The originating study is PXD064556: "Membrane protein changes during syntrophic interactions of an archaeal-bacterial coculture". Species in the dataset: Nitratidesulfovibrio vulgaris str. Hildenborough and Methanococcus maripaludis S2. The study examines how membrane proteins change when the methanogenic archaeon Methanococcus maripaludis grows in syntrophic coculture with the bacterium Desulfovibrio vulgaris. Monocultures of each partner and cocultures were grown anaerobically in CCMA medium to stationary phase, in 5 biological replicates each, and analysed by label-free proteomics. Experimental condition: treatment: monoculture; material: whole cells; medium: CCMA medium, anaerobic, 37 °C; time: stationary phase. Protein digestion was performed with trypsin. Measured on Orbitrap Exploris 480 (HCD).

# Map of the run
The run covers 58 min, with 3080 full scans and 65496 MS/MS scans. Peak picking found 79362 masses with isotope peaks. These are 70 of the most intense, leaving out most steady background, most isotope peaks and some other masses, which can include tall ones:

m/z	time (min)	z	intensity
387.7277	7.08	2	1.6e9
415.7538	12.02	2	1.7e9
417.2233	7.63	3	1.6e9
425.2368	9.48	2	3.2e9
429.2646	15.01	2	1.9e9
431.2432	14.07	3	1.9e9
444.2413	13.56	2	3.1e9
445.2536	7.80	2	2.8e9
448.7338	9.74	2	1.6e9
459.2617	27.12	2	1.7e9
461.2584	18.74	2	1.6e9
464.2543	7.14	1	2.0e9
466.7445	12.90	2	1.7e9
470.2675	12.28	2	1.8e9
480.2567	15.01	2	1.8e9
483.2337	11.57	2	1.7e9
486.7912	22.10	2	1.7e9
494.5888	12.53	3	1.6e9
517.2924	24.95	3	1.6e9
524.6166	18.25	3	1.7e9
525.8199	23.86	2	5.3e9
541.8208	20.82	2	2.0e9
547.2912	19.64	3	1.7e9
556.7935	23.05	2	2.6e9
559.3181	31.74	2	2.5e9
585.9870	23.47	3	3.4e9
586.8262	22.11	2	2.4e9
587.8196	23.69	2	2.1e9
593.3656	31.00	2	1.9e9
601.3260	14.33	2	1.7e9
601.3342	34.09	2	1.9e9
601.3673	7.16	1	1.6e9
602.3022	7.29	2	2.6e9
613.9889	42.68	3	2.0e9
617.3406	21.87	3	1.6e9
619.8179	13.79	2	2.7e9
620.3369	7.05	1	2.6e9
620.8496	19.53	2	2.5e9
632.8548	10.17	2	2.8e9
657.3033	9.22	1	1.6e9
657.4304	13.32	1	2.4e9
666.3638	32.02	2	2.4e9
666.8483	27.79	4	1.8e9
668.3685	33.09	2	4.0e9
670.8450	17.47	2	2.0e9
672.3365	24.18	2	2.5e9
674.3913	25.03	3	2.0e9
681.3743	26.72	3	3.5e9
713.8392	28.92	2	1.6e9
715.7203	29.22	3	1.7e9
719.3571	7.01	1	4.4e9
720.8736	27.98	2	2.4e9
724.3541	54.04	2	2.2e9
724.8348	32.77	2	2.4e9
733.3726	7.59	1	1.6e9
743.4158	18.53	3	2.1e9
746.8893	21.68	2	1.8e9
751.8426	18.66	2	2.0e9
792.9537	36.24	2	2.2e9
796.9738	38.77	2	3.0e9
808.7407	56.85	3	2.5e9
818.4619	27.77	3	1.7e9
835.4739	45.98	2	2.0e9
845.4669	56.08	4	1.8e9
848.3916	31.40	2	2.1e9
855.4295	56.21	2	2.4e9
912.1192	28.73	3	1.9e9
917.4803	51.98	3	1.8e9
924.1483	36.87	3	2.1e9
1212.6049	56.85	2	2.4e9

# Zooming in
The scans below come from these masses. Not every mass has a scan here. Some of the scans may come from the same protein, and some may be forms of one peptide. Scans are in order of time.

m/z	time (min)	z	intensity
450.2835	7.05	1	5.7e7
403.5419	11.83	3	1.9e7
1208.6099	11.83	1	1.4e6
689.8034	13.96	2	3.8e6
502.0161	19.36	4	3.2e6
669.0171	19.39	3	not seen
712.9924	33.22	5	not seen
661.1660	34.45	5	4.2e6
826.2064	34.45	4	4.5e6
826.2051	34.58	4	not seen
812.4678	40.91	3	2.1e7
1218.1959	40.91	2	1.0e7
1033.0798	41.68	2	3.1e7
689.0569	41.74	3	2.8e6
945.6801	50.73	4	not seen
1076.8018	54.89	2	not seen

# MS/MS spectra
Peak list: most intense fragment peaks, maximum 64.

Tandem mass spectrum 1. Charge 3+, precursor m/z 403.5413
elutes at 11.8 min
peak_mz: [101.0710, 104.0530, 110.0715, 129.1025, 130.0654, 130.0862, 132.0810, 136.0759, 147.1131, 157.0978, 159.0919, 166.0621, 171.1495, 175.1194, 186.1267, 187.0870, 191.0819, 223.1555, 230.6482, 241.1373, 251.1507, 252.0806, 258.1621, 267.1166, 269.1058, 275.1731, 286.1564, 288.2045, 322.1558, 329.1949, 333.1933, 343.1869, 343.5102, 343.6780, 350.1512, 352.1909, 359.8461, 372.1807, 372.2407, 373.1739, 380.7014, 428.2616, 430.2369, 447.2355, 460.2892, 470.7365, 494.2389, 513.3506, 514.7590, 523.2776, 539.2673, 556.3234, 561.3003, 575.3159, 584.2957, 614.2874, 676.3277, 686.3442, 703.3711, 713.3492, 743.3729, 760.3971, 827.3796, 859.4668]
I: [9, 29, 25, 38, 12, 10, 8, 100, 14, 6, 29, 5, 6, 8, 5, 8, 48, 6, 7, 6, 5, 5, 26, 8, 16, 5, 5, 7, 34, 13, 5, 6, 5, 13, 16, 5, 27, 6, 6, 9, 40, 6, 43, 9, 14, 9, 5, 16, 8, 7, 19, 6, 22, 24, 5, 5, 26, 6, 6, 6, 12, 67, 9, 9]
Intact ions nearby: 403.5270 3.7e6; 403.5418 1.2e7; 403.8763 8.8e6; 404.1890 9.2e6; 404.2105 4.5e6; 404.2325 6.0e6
Candidate sequences: {"YVADGQKGQSR": "99%"}
Ions assigned: immonium Q 101.0710, immonium Y 136.0759, y1 175.1194, y6-H2O++ 343.1869, y6-NH3++ 343.6780, y6++ 352.1909, b7-NH3++ 373.1739, y7++ 380.7014, y4 447.2355, y10-NH3++ 514.7590, y10++ 523.2776, y5 575.3159, y6-NH3 686.3442, y6 703.3711, y7-NH3 743.3729, y7 760.3971

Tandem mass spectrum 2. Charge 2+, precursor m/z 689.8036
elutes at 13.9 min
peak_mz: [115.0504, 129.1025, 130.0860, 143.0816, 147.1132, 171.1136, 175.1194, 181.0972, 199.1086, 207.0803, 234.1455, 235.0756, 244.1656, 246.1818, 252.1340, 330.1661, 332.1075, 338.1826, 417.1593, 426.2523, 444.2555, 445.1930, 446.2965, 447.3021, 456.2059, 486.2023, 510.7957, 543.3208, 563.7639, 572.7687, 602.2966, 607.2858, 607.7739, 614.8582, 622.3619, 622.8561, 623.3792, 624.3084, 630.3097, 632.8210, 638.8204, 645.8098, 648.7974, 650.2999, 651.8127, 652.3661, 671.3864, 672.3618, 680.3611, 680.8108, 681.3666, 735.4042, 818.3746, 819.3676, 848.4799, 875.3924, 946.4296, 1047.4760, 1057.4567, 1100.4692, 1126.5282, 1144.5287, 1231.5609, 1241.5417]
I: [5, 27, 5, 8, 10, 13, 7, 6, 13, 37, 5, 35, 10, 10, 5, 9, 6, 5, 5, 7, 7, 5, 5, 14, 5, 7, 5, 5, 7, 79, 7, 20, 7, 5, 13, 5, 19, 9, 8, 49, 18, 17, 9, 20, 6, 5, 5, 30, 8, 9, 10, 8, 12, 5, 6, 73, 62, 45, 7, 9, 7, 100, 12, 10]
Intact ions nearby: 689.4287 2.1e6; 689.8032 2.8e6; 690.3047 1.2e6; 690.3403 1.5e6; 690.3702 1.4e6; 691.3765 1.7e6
Candidate sequences: {"M(+15.99)SPTAGESTYYR": "99%"}
Ions assigned: int. PT-CO 171.1136, y1 175.1194, int. PT-H2O 181.0972, int. PT 199.1086, a2 207.0803, b2 235.0756, y2 338.1826, b5-H2O 486.2023, y10-H2O++ 563.7639, y10++ 572.7687, y4 602.2966, y11-H2O++ 607.2858, y11-NH3++ 607.7739, y6 818.3746, y7 875.3924, y8 946.4296, y9 1047.4760, y10-H2O 1126.5282, y10 1144.5287, y11 1231.5609

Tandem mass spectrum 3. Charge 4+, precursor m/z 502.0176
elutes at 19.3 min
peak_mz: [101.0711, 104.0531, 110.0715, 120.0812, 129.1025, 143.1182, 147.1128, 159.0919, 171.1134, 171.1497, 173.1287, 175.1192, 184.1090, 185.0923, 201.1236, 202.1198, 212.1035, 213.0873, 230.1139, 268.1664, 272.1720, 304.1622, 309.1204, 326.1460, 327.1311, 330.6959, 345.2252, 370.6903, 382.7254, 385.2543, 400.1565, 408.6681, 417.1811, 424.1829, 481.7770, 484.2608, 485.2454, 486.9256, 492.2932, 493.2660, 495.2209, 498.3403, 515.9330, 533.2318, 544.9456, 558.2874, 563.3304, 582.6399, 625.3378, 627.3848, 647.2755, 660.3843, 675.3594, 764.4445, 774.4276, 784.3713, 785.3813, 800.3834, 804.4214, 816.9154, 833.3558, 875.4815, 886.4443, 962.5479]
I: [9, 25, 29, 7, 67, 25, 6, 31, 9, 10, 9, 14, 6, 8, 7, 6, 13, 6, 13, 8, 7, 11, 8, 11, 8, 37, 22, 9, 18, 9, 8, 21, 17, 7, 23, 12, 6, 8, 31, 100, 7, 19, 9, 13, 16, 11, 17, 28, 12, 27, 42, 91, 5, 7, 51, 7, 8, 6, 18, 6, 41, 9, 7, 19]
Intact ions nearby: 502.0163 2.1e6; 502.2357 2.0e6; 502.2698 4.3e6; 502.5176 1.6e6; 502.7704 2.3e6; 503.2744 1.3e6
Candidate sequences: {"MKISSHEMVPTHEIIPR": "99%"}
Ions assigned: immonium M 104.0531, immonium H 110.0715, y1 175.1192, y2 272.1720, y6++ 382.7254, y3 385.2543, y8++ 481.7770, y12+++ 486.9256, y4 498.3403, y13+++ 515.9330, y14+++ 544.9456, y15+++ 582.6399, y16+++ 625.3378, y5 627.3848, y6 764.4445, y14++ 816.9154, y8 962.5479
Another precursor seems to contribute: QTNPAFGIR, charge 2, m/z 502.27; its peaks: b2 230.1139, y3 345.2252, y4 492.2932, y5 563.3304, y6 660.3843, y7 774.4276, y8 875.4815

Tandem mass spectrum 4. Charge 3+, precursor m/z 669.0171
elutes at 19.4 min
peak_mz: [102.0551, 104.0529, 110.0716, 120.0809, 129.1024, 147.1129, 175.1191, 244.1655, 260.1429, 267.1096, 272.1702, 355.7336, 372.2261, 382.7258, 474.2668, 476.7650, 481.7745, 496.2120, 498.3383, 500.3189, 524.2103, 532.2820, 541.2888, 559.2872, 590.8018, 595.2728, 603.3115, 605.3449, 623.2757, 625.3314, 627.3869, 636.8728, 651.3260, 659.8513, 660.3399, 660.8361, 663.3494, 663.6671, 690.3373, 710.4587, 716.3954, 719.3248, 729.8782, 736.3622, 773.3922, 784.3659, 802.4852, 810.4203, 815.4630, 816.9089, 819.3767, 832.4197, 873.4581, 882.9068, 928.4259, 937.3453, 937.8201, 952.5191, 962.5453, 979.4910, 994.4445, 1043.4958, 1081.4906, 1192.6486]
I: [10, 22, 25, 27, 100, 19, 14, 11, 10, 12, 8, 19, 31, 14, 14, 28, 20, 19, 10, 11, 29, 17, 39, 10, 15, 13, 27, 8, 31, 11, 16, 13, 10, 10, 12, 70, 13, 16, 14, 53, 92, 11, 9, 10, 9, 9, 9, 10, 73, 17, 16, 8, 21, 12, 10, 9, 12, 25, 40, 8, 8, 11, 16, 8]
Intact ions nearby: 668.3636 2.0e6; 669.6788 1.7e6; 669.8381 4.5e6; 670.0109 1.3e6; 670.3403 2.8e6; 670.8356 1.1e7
Same neutral mass as scan 3, at another charge and at about the same time. Recurring here: that scan's y2, y4, y5, y6++, y8, y8++, y14++ and y16+++.
Candidate sequences: {"MKISSHEMVPTHEIIPR": "99%"}
Ions assigned: immonium E 102.0551, immonium M 104.0529, immonium H 110.0716, y1 175.1191, b2 260.1429, y2 272.1702, y6++ 382.7258, y8++ 481.7745, y4 498.3383, y16+++ 625.3314, y5 627.3869, precursor-NH3+++ 663.3494, y12++ 729.8782, y13++ 773.3922, y14++ 816.9089, y15++ 873.4581, y8 962.5453, b9 1043.4958, y10 1192.6486

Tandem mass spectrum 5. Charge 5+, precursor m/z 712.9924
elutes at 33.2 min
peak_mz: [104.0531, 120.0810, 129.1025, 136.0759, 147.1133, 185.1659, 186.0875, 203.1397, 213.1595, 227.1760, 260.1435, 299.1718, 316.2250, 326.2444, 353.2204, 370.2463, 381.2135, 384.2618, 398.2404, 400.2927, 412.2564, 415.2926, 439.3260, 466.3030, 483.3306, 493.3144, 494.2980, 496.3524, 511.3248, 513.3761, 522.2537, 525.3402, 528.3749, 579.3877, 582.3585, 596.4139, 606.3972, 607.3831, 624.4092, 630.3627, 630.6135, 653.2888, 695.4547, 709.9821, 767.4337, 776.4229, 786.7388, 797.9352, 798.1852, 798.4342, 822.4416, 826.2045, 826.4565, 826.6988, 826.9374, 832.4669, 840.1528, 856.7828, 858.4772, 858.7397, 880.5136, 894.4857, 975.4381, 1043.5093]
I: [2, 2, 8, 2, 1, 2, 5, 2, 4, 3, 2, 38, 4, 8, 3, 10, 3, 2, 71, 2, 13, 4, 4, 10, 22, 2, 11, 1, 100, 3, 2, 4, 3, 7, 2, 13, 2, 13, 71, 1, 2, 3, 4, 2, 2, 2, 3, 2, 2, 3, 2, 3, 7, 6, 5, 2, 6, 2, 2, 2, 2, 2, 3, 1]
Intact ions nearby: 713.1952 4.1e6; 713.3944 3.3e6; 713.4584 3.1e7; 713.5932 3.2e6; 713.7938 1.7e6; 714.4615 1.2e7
Candidate sequences: {"MKISSHEMVPTHEIIPREEIPLLLEKYSIK": "60%"}
Ions assigned: immonium M 104.0531, y1-H2O 129.1025, immonium Y 136.0759, y1 147.1133, b2 260.1435, b9++ 522.2537, y6 767.4337, b20+++ 786.7388, y21+++ 840.1528, b22+++ 856.7828, y7 880.5136, b23+++ 894.4857, b9 1043.5093

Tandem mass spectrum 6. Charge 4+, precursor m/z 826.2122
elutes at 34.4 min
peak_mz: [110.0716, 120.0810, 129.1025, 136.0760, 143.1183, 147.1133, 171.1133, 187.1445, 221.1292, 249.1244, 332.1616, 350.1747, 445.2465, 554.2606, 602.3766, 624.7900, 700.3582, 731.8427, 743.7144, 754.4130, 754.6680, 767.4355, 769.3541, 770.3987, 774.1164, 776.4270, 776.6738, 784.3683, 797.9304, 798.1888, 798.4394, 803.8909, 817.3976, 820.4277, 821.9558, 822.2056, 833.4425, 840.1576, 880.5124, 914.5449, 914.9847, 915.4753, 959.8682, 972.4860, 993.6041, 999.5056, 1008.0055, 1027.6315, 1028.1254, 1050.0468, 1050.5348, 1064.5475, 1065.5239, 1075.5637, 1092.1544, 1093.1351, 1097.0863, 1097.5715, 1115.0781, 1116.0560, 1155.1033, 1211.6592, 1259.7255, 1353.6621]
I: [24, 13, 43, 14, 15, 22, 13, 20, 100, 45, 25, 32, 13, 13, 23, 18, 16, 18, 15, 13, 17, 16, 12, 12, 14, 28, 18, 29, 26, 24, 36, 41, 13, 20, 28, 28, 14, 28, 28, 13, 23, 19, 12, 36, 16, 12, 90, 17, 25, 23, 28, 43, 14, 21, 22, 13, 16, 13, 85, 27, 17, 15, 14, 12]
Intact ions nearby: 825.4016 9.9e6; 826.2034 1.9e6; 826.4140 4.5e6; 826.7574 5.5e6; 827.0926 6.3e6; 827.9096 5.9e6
Candidate sequences: {"ISSHEMVPTHEIIPREEIPLLLEKYSIK": "90%"}
Ions assigned: immonium H 110.0716, y1-H2O 129.1025, immonium Y 136.0760, y1 147.1133, b5 554.2606, y10++ 602.3766, b11++ 624.7900, b18+++ 700.3582, y6 767.4355, b20+++ 770.3987, y19+++ 774.1164, b7 784.3683, y27++++ 797.9304, precursor-NH3++++ 821.9558, precursor-NH3++++ isotope 822.2056, y21+++ 840.1576, y7 880.5124, y15++ 914.5449, y24+++ 959.8682, y8 993.6041, y17++ 1027.6315, y17++ isotope 1028.1254, b18++ 1050.0468, y18++ 1092.1544, b20++ 1155.1033, b21++ 1211.6592, y21++ 1259.7255

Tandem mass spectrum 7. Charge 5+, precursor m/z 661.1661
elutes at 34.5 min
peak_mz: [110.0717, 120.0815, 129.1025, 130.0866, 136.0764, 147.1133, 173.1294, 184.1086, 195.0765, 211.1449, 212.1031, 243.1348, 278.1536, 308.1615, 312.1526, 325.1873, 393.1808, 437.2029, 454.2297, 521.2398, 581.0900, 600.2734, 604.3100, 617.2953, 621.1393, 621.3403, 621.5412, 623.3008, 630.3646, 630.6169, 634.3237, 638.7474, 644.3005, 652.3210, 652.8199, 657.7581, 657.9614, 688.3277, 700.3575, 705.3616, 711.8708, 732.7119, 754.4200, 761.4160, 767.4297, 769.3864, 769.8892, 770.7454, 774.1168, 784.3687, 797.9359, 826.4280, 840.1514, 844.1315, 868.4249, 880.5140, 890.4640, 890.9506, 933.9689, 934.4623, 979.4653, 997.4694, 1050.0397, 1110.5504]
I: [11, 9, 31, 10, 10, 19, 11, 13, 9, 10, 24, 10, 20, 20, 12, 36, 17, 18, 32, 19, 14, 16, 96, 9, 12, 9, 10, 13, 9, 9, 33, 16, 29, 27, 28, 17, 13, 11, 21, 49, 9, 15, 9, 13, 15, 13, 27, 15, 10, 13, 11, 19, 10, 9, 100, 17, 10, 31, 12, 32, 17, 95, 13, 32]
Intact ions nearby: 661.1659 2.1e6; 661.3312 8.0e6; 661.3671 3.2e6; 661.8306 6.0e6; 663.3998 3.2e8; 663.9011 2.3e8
The same neutral mass as scan 6, at another charge and at about the same time. Shared peaks include scan 6's b7, b18++, b18+++, y1, y6, y7, y19+++ and y21+++.
Candidate sequences: {"ISSHEMVPTHEIIPREEIPLLLEKYSIK": "90%"}
Ions assigned: immonium H 110.0717, y1-H2O 129.1025, y1-NH3 130.0866, immonium Y 136.0764, y1 147.1133, a2 173.1294, y26^5 621.1393, y26^5 isotope 621.3403, y26^5 2nd isotope 621.5412, precursor-NH3^5 657.7581, precursor-NH3^5 isotope 657.9614, b18+++ 700.3575, b19+++ 732.7119, y6 767.4297, y19+++ 774.1168, b7 784.3687, y21+++ 840.1514, y7 880.5140, b18++ 1050.0397
Another precursor seems to contribute: NPLEYALQDMK, charge 2, m/z 661.33; its peaks: b2 212.1031, y2 278.1536, b3 325.1873, y3 393.1808, b4 454.2297, y4 521.2398, b5 617.2953, y5 634.3237, b6 688.3277, y6 705.3616, y7 868.4249, y8 997.4694, y9 1110.5504

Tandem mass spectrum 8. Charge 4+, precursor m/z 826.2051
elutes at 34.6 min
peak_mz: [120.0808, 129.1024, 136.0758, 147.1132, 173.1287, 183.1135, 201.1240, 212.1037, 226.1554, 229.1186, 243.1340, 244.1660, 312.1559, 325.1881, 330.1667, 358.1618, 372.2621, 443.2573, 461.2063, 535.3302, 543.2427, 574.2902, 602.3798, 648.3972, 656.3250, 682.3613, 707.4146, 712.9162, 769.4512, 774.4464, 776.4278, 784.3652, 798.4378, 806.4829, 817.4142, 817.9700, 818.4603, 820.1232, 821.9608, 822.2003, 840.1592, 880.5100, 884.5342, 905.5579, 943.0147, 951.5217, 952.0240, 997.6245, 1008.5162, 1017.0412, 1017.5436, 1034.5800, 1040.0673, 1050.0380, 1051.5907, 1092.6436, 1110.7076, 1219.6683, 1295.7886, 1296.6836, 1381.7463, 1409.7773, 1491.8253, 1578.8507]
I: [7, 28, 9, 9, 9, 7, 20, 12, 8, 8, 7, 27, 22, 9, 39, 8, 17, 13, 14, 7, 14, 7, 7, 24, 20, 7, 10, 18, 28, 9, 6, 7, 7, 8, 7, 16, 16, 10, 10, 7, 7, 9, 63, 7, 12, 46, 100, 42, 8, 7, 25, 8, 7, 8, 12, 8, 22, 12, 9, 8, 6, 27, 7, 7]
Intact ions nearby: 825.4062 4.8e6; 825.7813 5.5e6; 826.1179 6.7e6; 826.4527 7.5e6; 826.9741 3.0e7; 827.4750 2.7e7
The same neutral mass as scan 7, at another charge and at about the same time. Recurring here: that scan's b7, b18++, y1, y7 and y21+++.
Candidate sequences: {"ISSHEMVPTHEIIPREEIPLLLEKYSIK": "60%"}
Ions assigned: y1-H2O 129.1024, immonium Y 136.0758, y1 147.1132, a2 173.1287, b2-H2O 183.1135, b2 201.1240, y10++ 602.3798, b7 784.3652, precursor-NH3++++ 821.9608, y21+++ 840.1592, y7 880.5100, y26+++ 1034.5800, b18++ 1050.0380
Another precursor seems to contribute: DLEGQLLGGSGLRIPK, charge 2, m/z 826.97; its peaks: b2 229.1186, y2 244.1660, b3 358.1618, b5 543.2427, b6 656.3250, y9 884.5342, y10 997.6245, y11 1110.7076, y13 1295.7886, b14 1409.7773

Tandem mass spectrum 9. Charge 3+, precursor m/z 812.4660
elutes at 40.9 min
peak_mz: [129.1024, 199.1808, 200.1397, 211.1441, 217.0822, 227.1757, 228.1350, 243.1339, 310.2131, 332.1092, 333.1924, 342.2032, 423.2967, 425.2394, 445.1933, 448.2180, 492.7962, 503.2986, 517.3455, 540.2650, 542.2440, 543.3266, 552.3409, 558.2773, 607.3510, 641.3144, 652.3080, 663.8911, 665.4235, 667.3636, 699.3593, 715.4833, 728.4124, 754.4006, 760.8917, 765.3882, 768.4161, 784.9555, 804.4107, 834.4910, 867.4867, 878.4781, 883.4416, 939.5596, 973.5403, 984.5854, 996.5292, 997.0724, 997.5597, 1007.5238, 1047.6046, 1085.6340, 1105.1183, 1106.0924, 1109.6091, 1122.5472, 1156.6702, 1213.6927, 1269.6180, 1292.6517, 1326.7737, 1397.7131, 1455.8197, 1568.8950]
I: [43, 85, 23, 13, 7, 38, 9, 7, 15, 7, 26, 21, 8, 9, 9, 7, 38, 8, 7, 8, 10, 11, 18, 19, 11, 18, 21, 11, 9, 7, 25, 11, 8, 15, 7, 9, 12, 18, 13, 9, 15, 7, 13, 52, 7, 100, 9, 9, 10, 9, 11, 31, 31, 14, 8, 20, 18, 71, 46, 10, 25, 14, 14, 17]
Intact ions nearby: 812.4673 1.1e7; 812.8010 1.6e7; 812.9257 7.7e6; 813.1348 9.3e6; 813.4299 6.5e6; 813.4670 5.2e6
Candidate sequences: {"LLDTDPLVLEIGATPGDVVKITR": "99%"}
Ions assigned: a2 199.1808, int. PL 211.1441, int. DT 217.0822, b2 227.1757, int. LE 243.1339, int. PLV 310.2131, int. DTD 332.1092, b3 342.2032, int. PLVL 423.2967, b4-H2O 425.2394, int. LDTD 445.1933, y9++ 492.7962, y4 517.3455, b5-H2O 540.2650, int. PLVLE 552.3409, b5 558.2773, y12++ 607.3510, y13++ 663.8911, int. PLVLEI 665.4235, y6 715.4833, y14++ 728.4124, b7 768.4161, y15++ 784.9555, y16++ 834.4910, b8 867.4867, y18++ 939.5596, y9 984.5854, y19++ 997.0724, y20++ 1047.6046, y10 1085.6340, y21++ 1105.1183, b10 1109.6091, y11 1156.6702, y12 1213.6927, y13 1326.7737, y14 1455.8197, y15 1568.8950
Another precursor seems to contribute: NLKFDELIGFDWK, charge 2, m/z 812.92; its peaks: b2 228.1350, y2 333.1924, y3 448.2180, b4 503.2986, y5 652.3080, y7 878.4781, b8 973.5403, y8 1007.5238, y9 1122.5472, y10 1269.6180, b11 1292.6517, y11 1397.7131

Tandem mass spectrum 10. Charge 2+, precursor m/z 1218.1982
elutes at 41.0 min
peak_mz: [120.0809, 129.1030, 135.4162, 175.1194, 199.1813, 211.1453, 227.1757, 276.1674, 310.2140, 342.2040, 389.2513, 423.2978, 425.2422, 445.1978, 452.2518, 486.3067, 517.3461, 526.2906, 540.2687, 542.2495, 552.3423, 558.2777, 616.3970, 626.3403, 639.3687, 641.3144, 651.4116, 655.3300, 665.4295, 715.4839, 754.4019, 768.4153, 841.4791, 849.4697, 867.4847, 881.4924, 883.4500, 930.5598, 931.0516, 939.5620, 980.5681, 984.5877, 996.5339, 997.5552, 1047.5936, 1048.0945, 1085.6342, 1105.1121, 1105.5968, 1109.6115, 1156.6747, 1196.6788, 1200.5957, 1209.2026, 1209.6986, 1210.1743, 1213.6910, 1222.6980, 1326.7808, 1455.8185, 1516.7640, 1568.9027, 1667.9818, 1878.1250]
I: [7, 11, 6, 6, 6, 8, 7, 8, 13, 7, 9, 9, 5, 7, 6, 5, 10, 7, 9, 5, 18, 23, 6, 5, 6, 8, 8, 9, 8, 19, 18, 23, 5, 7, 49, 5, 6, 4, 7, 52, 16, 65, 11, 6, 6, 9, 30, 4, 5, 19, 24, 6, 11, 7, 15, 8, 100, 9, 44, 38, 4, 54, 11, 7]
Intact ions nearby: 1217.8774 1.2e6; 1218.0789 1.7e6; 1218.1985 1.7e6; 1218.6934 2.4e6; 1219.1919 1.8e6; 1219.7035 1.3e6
Same neutral mass as scan 9, in a different charge state and at about the same time. Shared peaks include that scan's y11, y12, y13, y14, y15, y18++, y20++ and y21++.
Candidate sequences: {"LLDTDPLVLEIGATPGDVVKITR": "99%"}
Ions assigned: y1 175.1194, a2 199.1813, int. PL 211.1453, b2 227.1757, y2 276.1674, int. PLV 310.2140, b3 342.2040, y3 389.2513, int. PLVL 423.2978, b4-H2O 425.2422, y4 517.3461, b5-H2O 540.2687, int. PLVLE 552.3423, b5 558.2777, b6 655.3300, int. PLVLEI 665.4295, y6 715.4839, b7 768.4153, b8-H2O 849.4697, b8 867.4847, y18-H2O++ 930.5598, y18-NH3++ 931.0516, y18++ 939.5620, b9 980.5681, y9 984.5877, y20++ 1047.5936, y20++ isotope 1048.0945, y10 1085.6342, y21++ 1105.1121, b10 1109.6115, y11 1156.6747, y12 1213.6910, b11 1222.6980, y13 1326.7808, y14 1455.8185, y15 1568.9027, y16 1667.9818, y18 1878.1250

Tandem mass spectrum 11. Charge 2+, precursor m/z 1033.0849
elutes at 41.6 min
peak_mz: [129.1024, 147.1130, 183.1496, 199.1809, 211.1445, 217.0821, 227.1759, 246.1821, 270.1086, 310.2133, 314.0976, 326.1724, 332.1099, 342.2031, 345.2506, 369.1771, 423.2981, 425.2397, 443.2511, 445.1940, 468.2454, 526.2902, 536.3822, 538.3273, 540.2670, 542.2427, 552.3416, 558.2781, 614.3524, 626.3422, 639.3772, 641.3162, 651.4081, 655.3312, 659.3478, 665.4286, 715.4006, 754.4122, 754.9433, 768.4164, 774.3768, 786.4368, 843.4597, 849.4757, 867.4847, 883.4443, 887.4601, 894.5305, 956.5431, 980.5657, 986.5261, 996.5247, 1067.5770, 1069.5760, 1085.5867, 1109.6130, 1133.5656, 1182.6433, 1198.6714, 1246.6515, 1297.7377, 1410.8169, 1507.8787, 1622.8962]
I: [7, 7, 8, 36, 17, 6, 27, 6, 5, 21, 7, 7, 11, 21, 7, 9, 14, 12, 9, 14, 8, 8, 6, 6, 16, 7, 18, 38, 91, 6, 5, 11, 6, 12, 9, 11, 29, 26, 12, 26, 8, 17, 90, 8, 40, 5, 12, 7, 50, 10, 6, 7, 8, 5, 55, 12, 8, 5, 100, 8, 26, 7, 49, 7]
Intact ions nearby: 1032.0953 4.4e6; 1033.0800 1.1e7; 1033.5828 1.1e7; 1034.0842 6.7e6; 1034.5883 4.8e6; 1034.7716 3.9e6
Against scan 9, this peptide measures about 370.22 Da lighter. Recurring here: that scan's b2, b3, b5, b7, b8 and b10. Moved by the same mass: scan 9's y9 to 614.3524 (y6 here), y10 to 715.4006 (y7 here), y11 to 786.4368 (y8 here), y12 to 843.4597 (y9 here), y13 to 956.5431 (y10 here).
Candidate sequences: {"LLDTDPLVLEIGATPGDVVK": "99%"}
Ions assigned: y1-H2O 129.1024, y1 147.1130, int. PL-CO 183.1496, a2 199.1809, int. PL 211.1445, int. DT 217.0821, b2 227.1759, y2 246.1821, int. PGD 270.1086, int. PLV 310.2133, int. DTD-H2O 314.0976, int. DPL 326.1724, int. DTD 332.1099, b3 342.2031, y3 345.2506, int. PGDV 369.1771, int. PLVL 423.2981, b4-H2O 425.2397, b4 443.2511, int. LDTD 445.1940, int. PGDVV 468.2454, b5-H2O 540.2670, int. PLVLE 552.3416, b5 558.2781, y6 614.3524, b6 655.3312, int. PLVLEI 665.4286, y7 715.4006, b7 768.4164, y8 786.4368, y9 843.4597, b8-H2O 849.4757, b8 867.4847, y10 956.5431, b9 980.5657, y11-H2O 1067.5770, y11 1085.5867, b10 1109.6130, y12 1198.6714, y13 1297.7377, y14 1410.8169, y15 1507.8787, y16 1622.8962

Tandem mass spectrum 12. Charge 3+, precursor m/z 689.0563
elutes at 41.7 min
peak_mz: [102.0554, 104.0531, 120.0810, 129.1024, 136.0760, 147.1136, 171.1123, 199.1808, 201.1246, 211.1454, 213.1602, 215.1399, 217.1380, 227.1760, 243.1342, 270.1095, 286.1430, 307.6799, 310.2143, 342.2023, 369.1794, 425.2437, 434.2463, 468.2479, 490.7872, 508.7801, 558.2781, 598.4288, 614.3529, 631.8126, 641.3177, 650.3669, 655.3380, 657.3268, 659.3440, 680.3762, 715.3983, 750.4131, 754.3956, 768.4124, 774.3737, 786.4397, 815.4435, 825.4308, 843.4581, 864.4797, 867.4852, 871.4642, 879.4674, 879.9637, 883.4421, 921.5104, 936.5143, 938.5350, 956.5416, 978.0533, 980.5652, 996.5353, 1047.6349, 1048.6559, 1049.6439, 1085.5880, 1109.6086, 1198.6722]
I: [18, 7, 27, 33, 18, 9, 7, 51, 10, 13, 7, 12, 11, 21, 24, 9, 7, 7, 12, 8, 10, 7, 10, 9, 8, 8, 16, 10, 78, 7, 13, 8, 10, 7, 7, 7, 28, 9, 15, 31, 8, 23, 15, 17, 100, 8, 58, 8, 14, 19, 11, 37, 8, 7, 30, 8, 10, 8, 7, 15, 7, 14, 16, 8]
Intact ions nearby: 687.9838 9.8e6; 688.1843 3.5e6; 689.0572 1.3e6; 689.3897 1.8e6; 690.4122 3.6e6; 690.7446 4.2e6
Same neutral mass as scan 11, in a different charge state and at about the same time. Recurring here: scan 11's y1, y6, y7, y8, y9, y10, y11 and y12.
Candidate sequences: {"LLDTDPLVLEIGATPGDVVK": "99%"}
Ions assigned: immonium E 102.0554, y1-H2O 129.1024, y1 147.1136, int. IG 171.1123, a2 199.1808, int. PL 211.1454, int. LV 213.1602, int. LE-CO 215.1399, b2 227.1760, int. LE 243.1342, int. PGD 270.1095, y6++ 307.6799, int. PLV 310.2143, b3 342.2023, int. PGDV 369.1794, b4-H2O 425.2437, int. PGDVV 468.2479, b5 558.2781, y6 614.3529, b6 655.3380, y7 715.3983, b7-H2O 750.4131, b7 768.4124, y8 786.4397, y9 843.4581, b8 867.4852, y10-H2O 938.5350, y10 956.5416, b9 980.5652, y11 1085.5880, b10 1109.6086, y12 1198.6722

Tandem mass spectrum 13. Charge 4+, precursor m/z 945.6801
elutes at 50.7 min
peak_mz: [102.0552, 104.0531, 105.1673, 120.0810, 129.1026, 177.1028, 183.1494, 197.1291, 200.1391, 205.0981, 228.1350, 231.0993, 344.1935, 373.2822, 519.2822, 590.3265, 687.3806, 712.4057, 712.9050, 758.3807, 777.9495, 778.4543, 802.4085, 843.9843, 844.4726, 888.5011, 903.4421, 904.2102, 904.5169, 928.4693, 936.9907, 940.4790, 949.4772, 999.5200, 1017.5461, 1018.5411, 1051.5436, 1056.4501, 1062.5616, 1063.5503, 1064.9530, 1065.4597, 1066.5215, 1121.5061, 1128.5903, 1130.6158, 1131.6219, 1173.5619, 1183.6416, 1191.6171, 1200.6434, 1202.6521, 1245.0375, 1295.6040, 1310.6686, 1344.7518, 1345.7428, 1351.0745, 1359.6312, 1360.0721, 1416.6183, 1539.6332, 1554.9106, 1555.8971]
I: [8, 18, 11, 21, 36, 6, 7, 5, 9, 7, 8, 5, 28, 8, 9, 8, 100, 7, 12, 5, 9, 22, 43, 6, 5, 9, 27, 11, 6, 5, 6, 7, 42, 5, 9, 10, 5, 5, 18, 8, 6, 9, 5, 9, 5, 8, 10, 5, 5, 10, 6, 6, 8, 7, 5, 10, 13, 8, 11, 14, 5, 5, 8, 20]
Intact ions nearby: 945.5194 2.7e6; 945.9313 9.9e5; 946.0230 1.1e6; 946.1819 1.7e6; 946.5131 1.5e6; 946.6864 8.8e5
Candidate sequences: unassigned

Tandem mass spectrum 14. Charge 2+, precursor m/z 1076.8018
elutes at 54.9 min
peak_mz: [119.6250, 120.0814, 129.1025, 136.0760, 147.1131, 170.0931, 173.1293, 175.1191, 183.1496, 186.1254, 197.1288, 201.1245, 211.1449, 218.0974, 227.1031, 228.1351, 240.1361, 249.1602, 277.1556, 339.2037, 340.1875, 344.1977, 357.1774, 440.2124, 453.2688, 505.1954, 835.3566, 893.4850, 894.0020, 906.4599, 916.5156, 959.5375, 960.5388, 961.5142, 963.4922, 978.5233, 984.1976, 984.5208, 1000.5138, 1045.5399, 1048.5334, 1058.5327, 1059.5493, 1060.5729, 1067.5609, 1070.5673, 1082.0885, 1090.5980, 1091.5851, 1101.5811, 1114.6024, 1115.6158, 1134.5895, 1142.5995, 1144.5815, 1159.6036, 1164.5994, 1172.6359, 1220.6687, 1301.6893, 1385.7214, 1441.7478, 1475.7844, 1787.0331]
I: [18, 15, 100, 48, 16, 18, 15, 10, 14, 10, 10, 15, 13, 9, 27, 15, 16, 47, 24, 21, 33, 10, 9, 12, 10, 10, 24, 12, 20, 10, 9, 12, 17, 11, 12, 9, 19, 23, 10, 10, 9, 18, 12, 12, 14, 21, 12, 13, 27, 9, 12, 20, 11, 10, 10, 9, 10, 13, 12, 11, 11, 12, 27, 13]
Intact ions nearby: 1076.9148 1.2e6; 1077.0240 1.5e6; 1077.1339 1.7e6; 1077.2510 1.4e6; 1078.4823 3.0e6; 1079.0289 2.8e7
Candidate sequences: none found

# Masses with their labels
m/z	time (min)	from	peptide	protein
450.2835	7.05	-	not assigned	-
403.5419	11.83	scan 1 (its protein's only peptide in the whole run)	YVADGQKGQSR	Uncharacterized protein (A0A0H3A6H3) (rests on one peptide)
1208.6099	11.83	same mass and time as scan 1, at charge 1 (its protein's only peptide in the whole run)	YVADGQKGQSR	Uncharacterized protein (A0A0H3A6H3) (rests on one peptide)
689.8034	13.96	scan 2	M(+15.99)SPTAGESTYYR	rpo5
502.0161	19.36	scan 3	MKISSHEMVPTHEIIPR	rpo5
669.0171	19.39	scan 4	MKISSHEMVPTHEIIPR	rpo5
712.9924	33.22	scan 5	MKISSHEMVPTHEIIPREEIPLLLEKYSIK (uncertain)	rpo5, if the peptide is right
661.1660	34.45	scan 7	ISSHEMVPTHEIIPREEIPLLLEKYSIK	rpo5
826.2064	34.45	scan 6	ISSHEMVPTHEIIPREEIPLLLEKYSIK	rpo5
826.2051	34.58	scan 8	ISSHEMVPTHEIIPREEIPLLLEKYSIK (uncertain)	rpo5, if the peptide is right
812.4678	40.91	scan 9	LLDTDPLVLEIGATPGDVVKITR	rpo5
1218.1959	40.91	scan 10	LLDTDPLVLEIGATPGDVVKITR	rpo5
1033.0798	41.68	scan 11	LLDTDPLVLEIGATPGDVVK	rpo5
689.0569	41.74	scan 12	LLDTDPLVLEIGATPGDVVK	rpo5
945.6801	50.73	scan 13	not assigned	-
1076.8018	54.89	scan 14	not assigned	-

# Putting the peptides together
- Scans 2, 3, 4, 6, 7, 9, 10, 11 and 12: 5 peptides of DNA-directed RNA polymerase subunit Rpo5 (rpo5, P61519). These scans cover residues 1-30 and 37-71 of its 78 residues. Scans 5 and 8 may belong here too.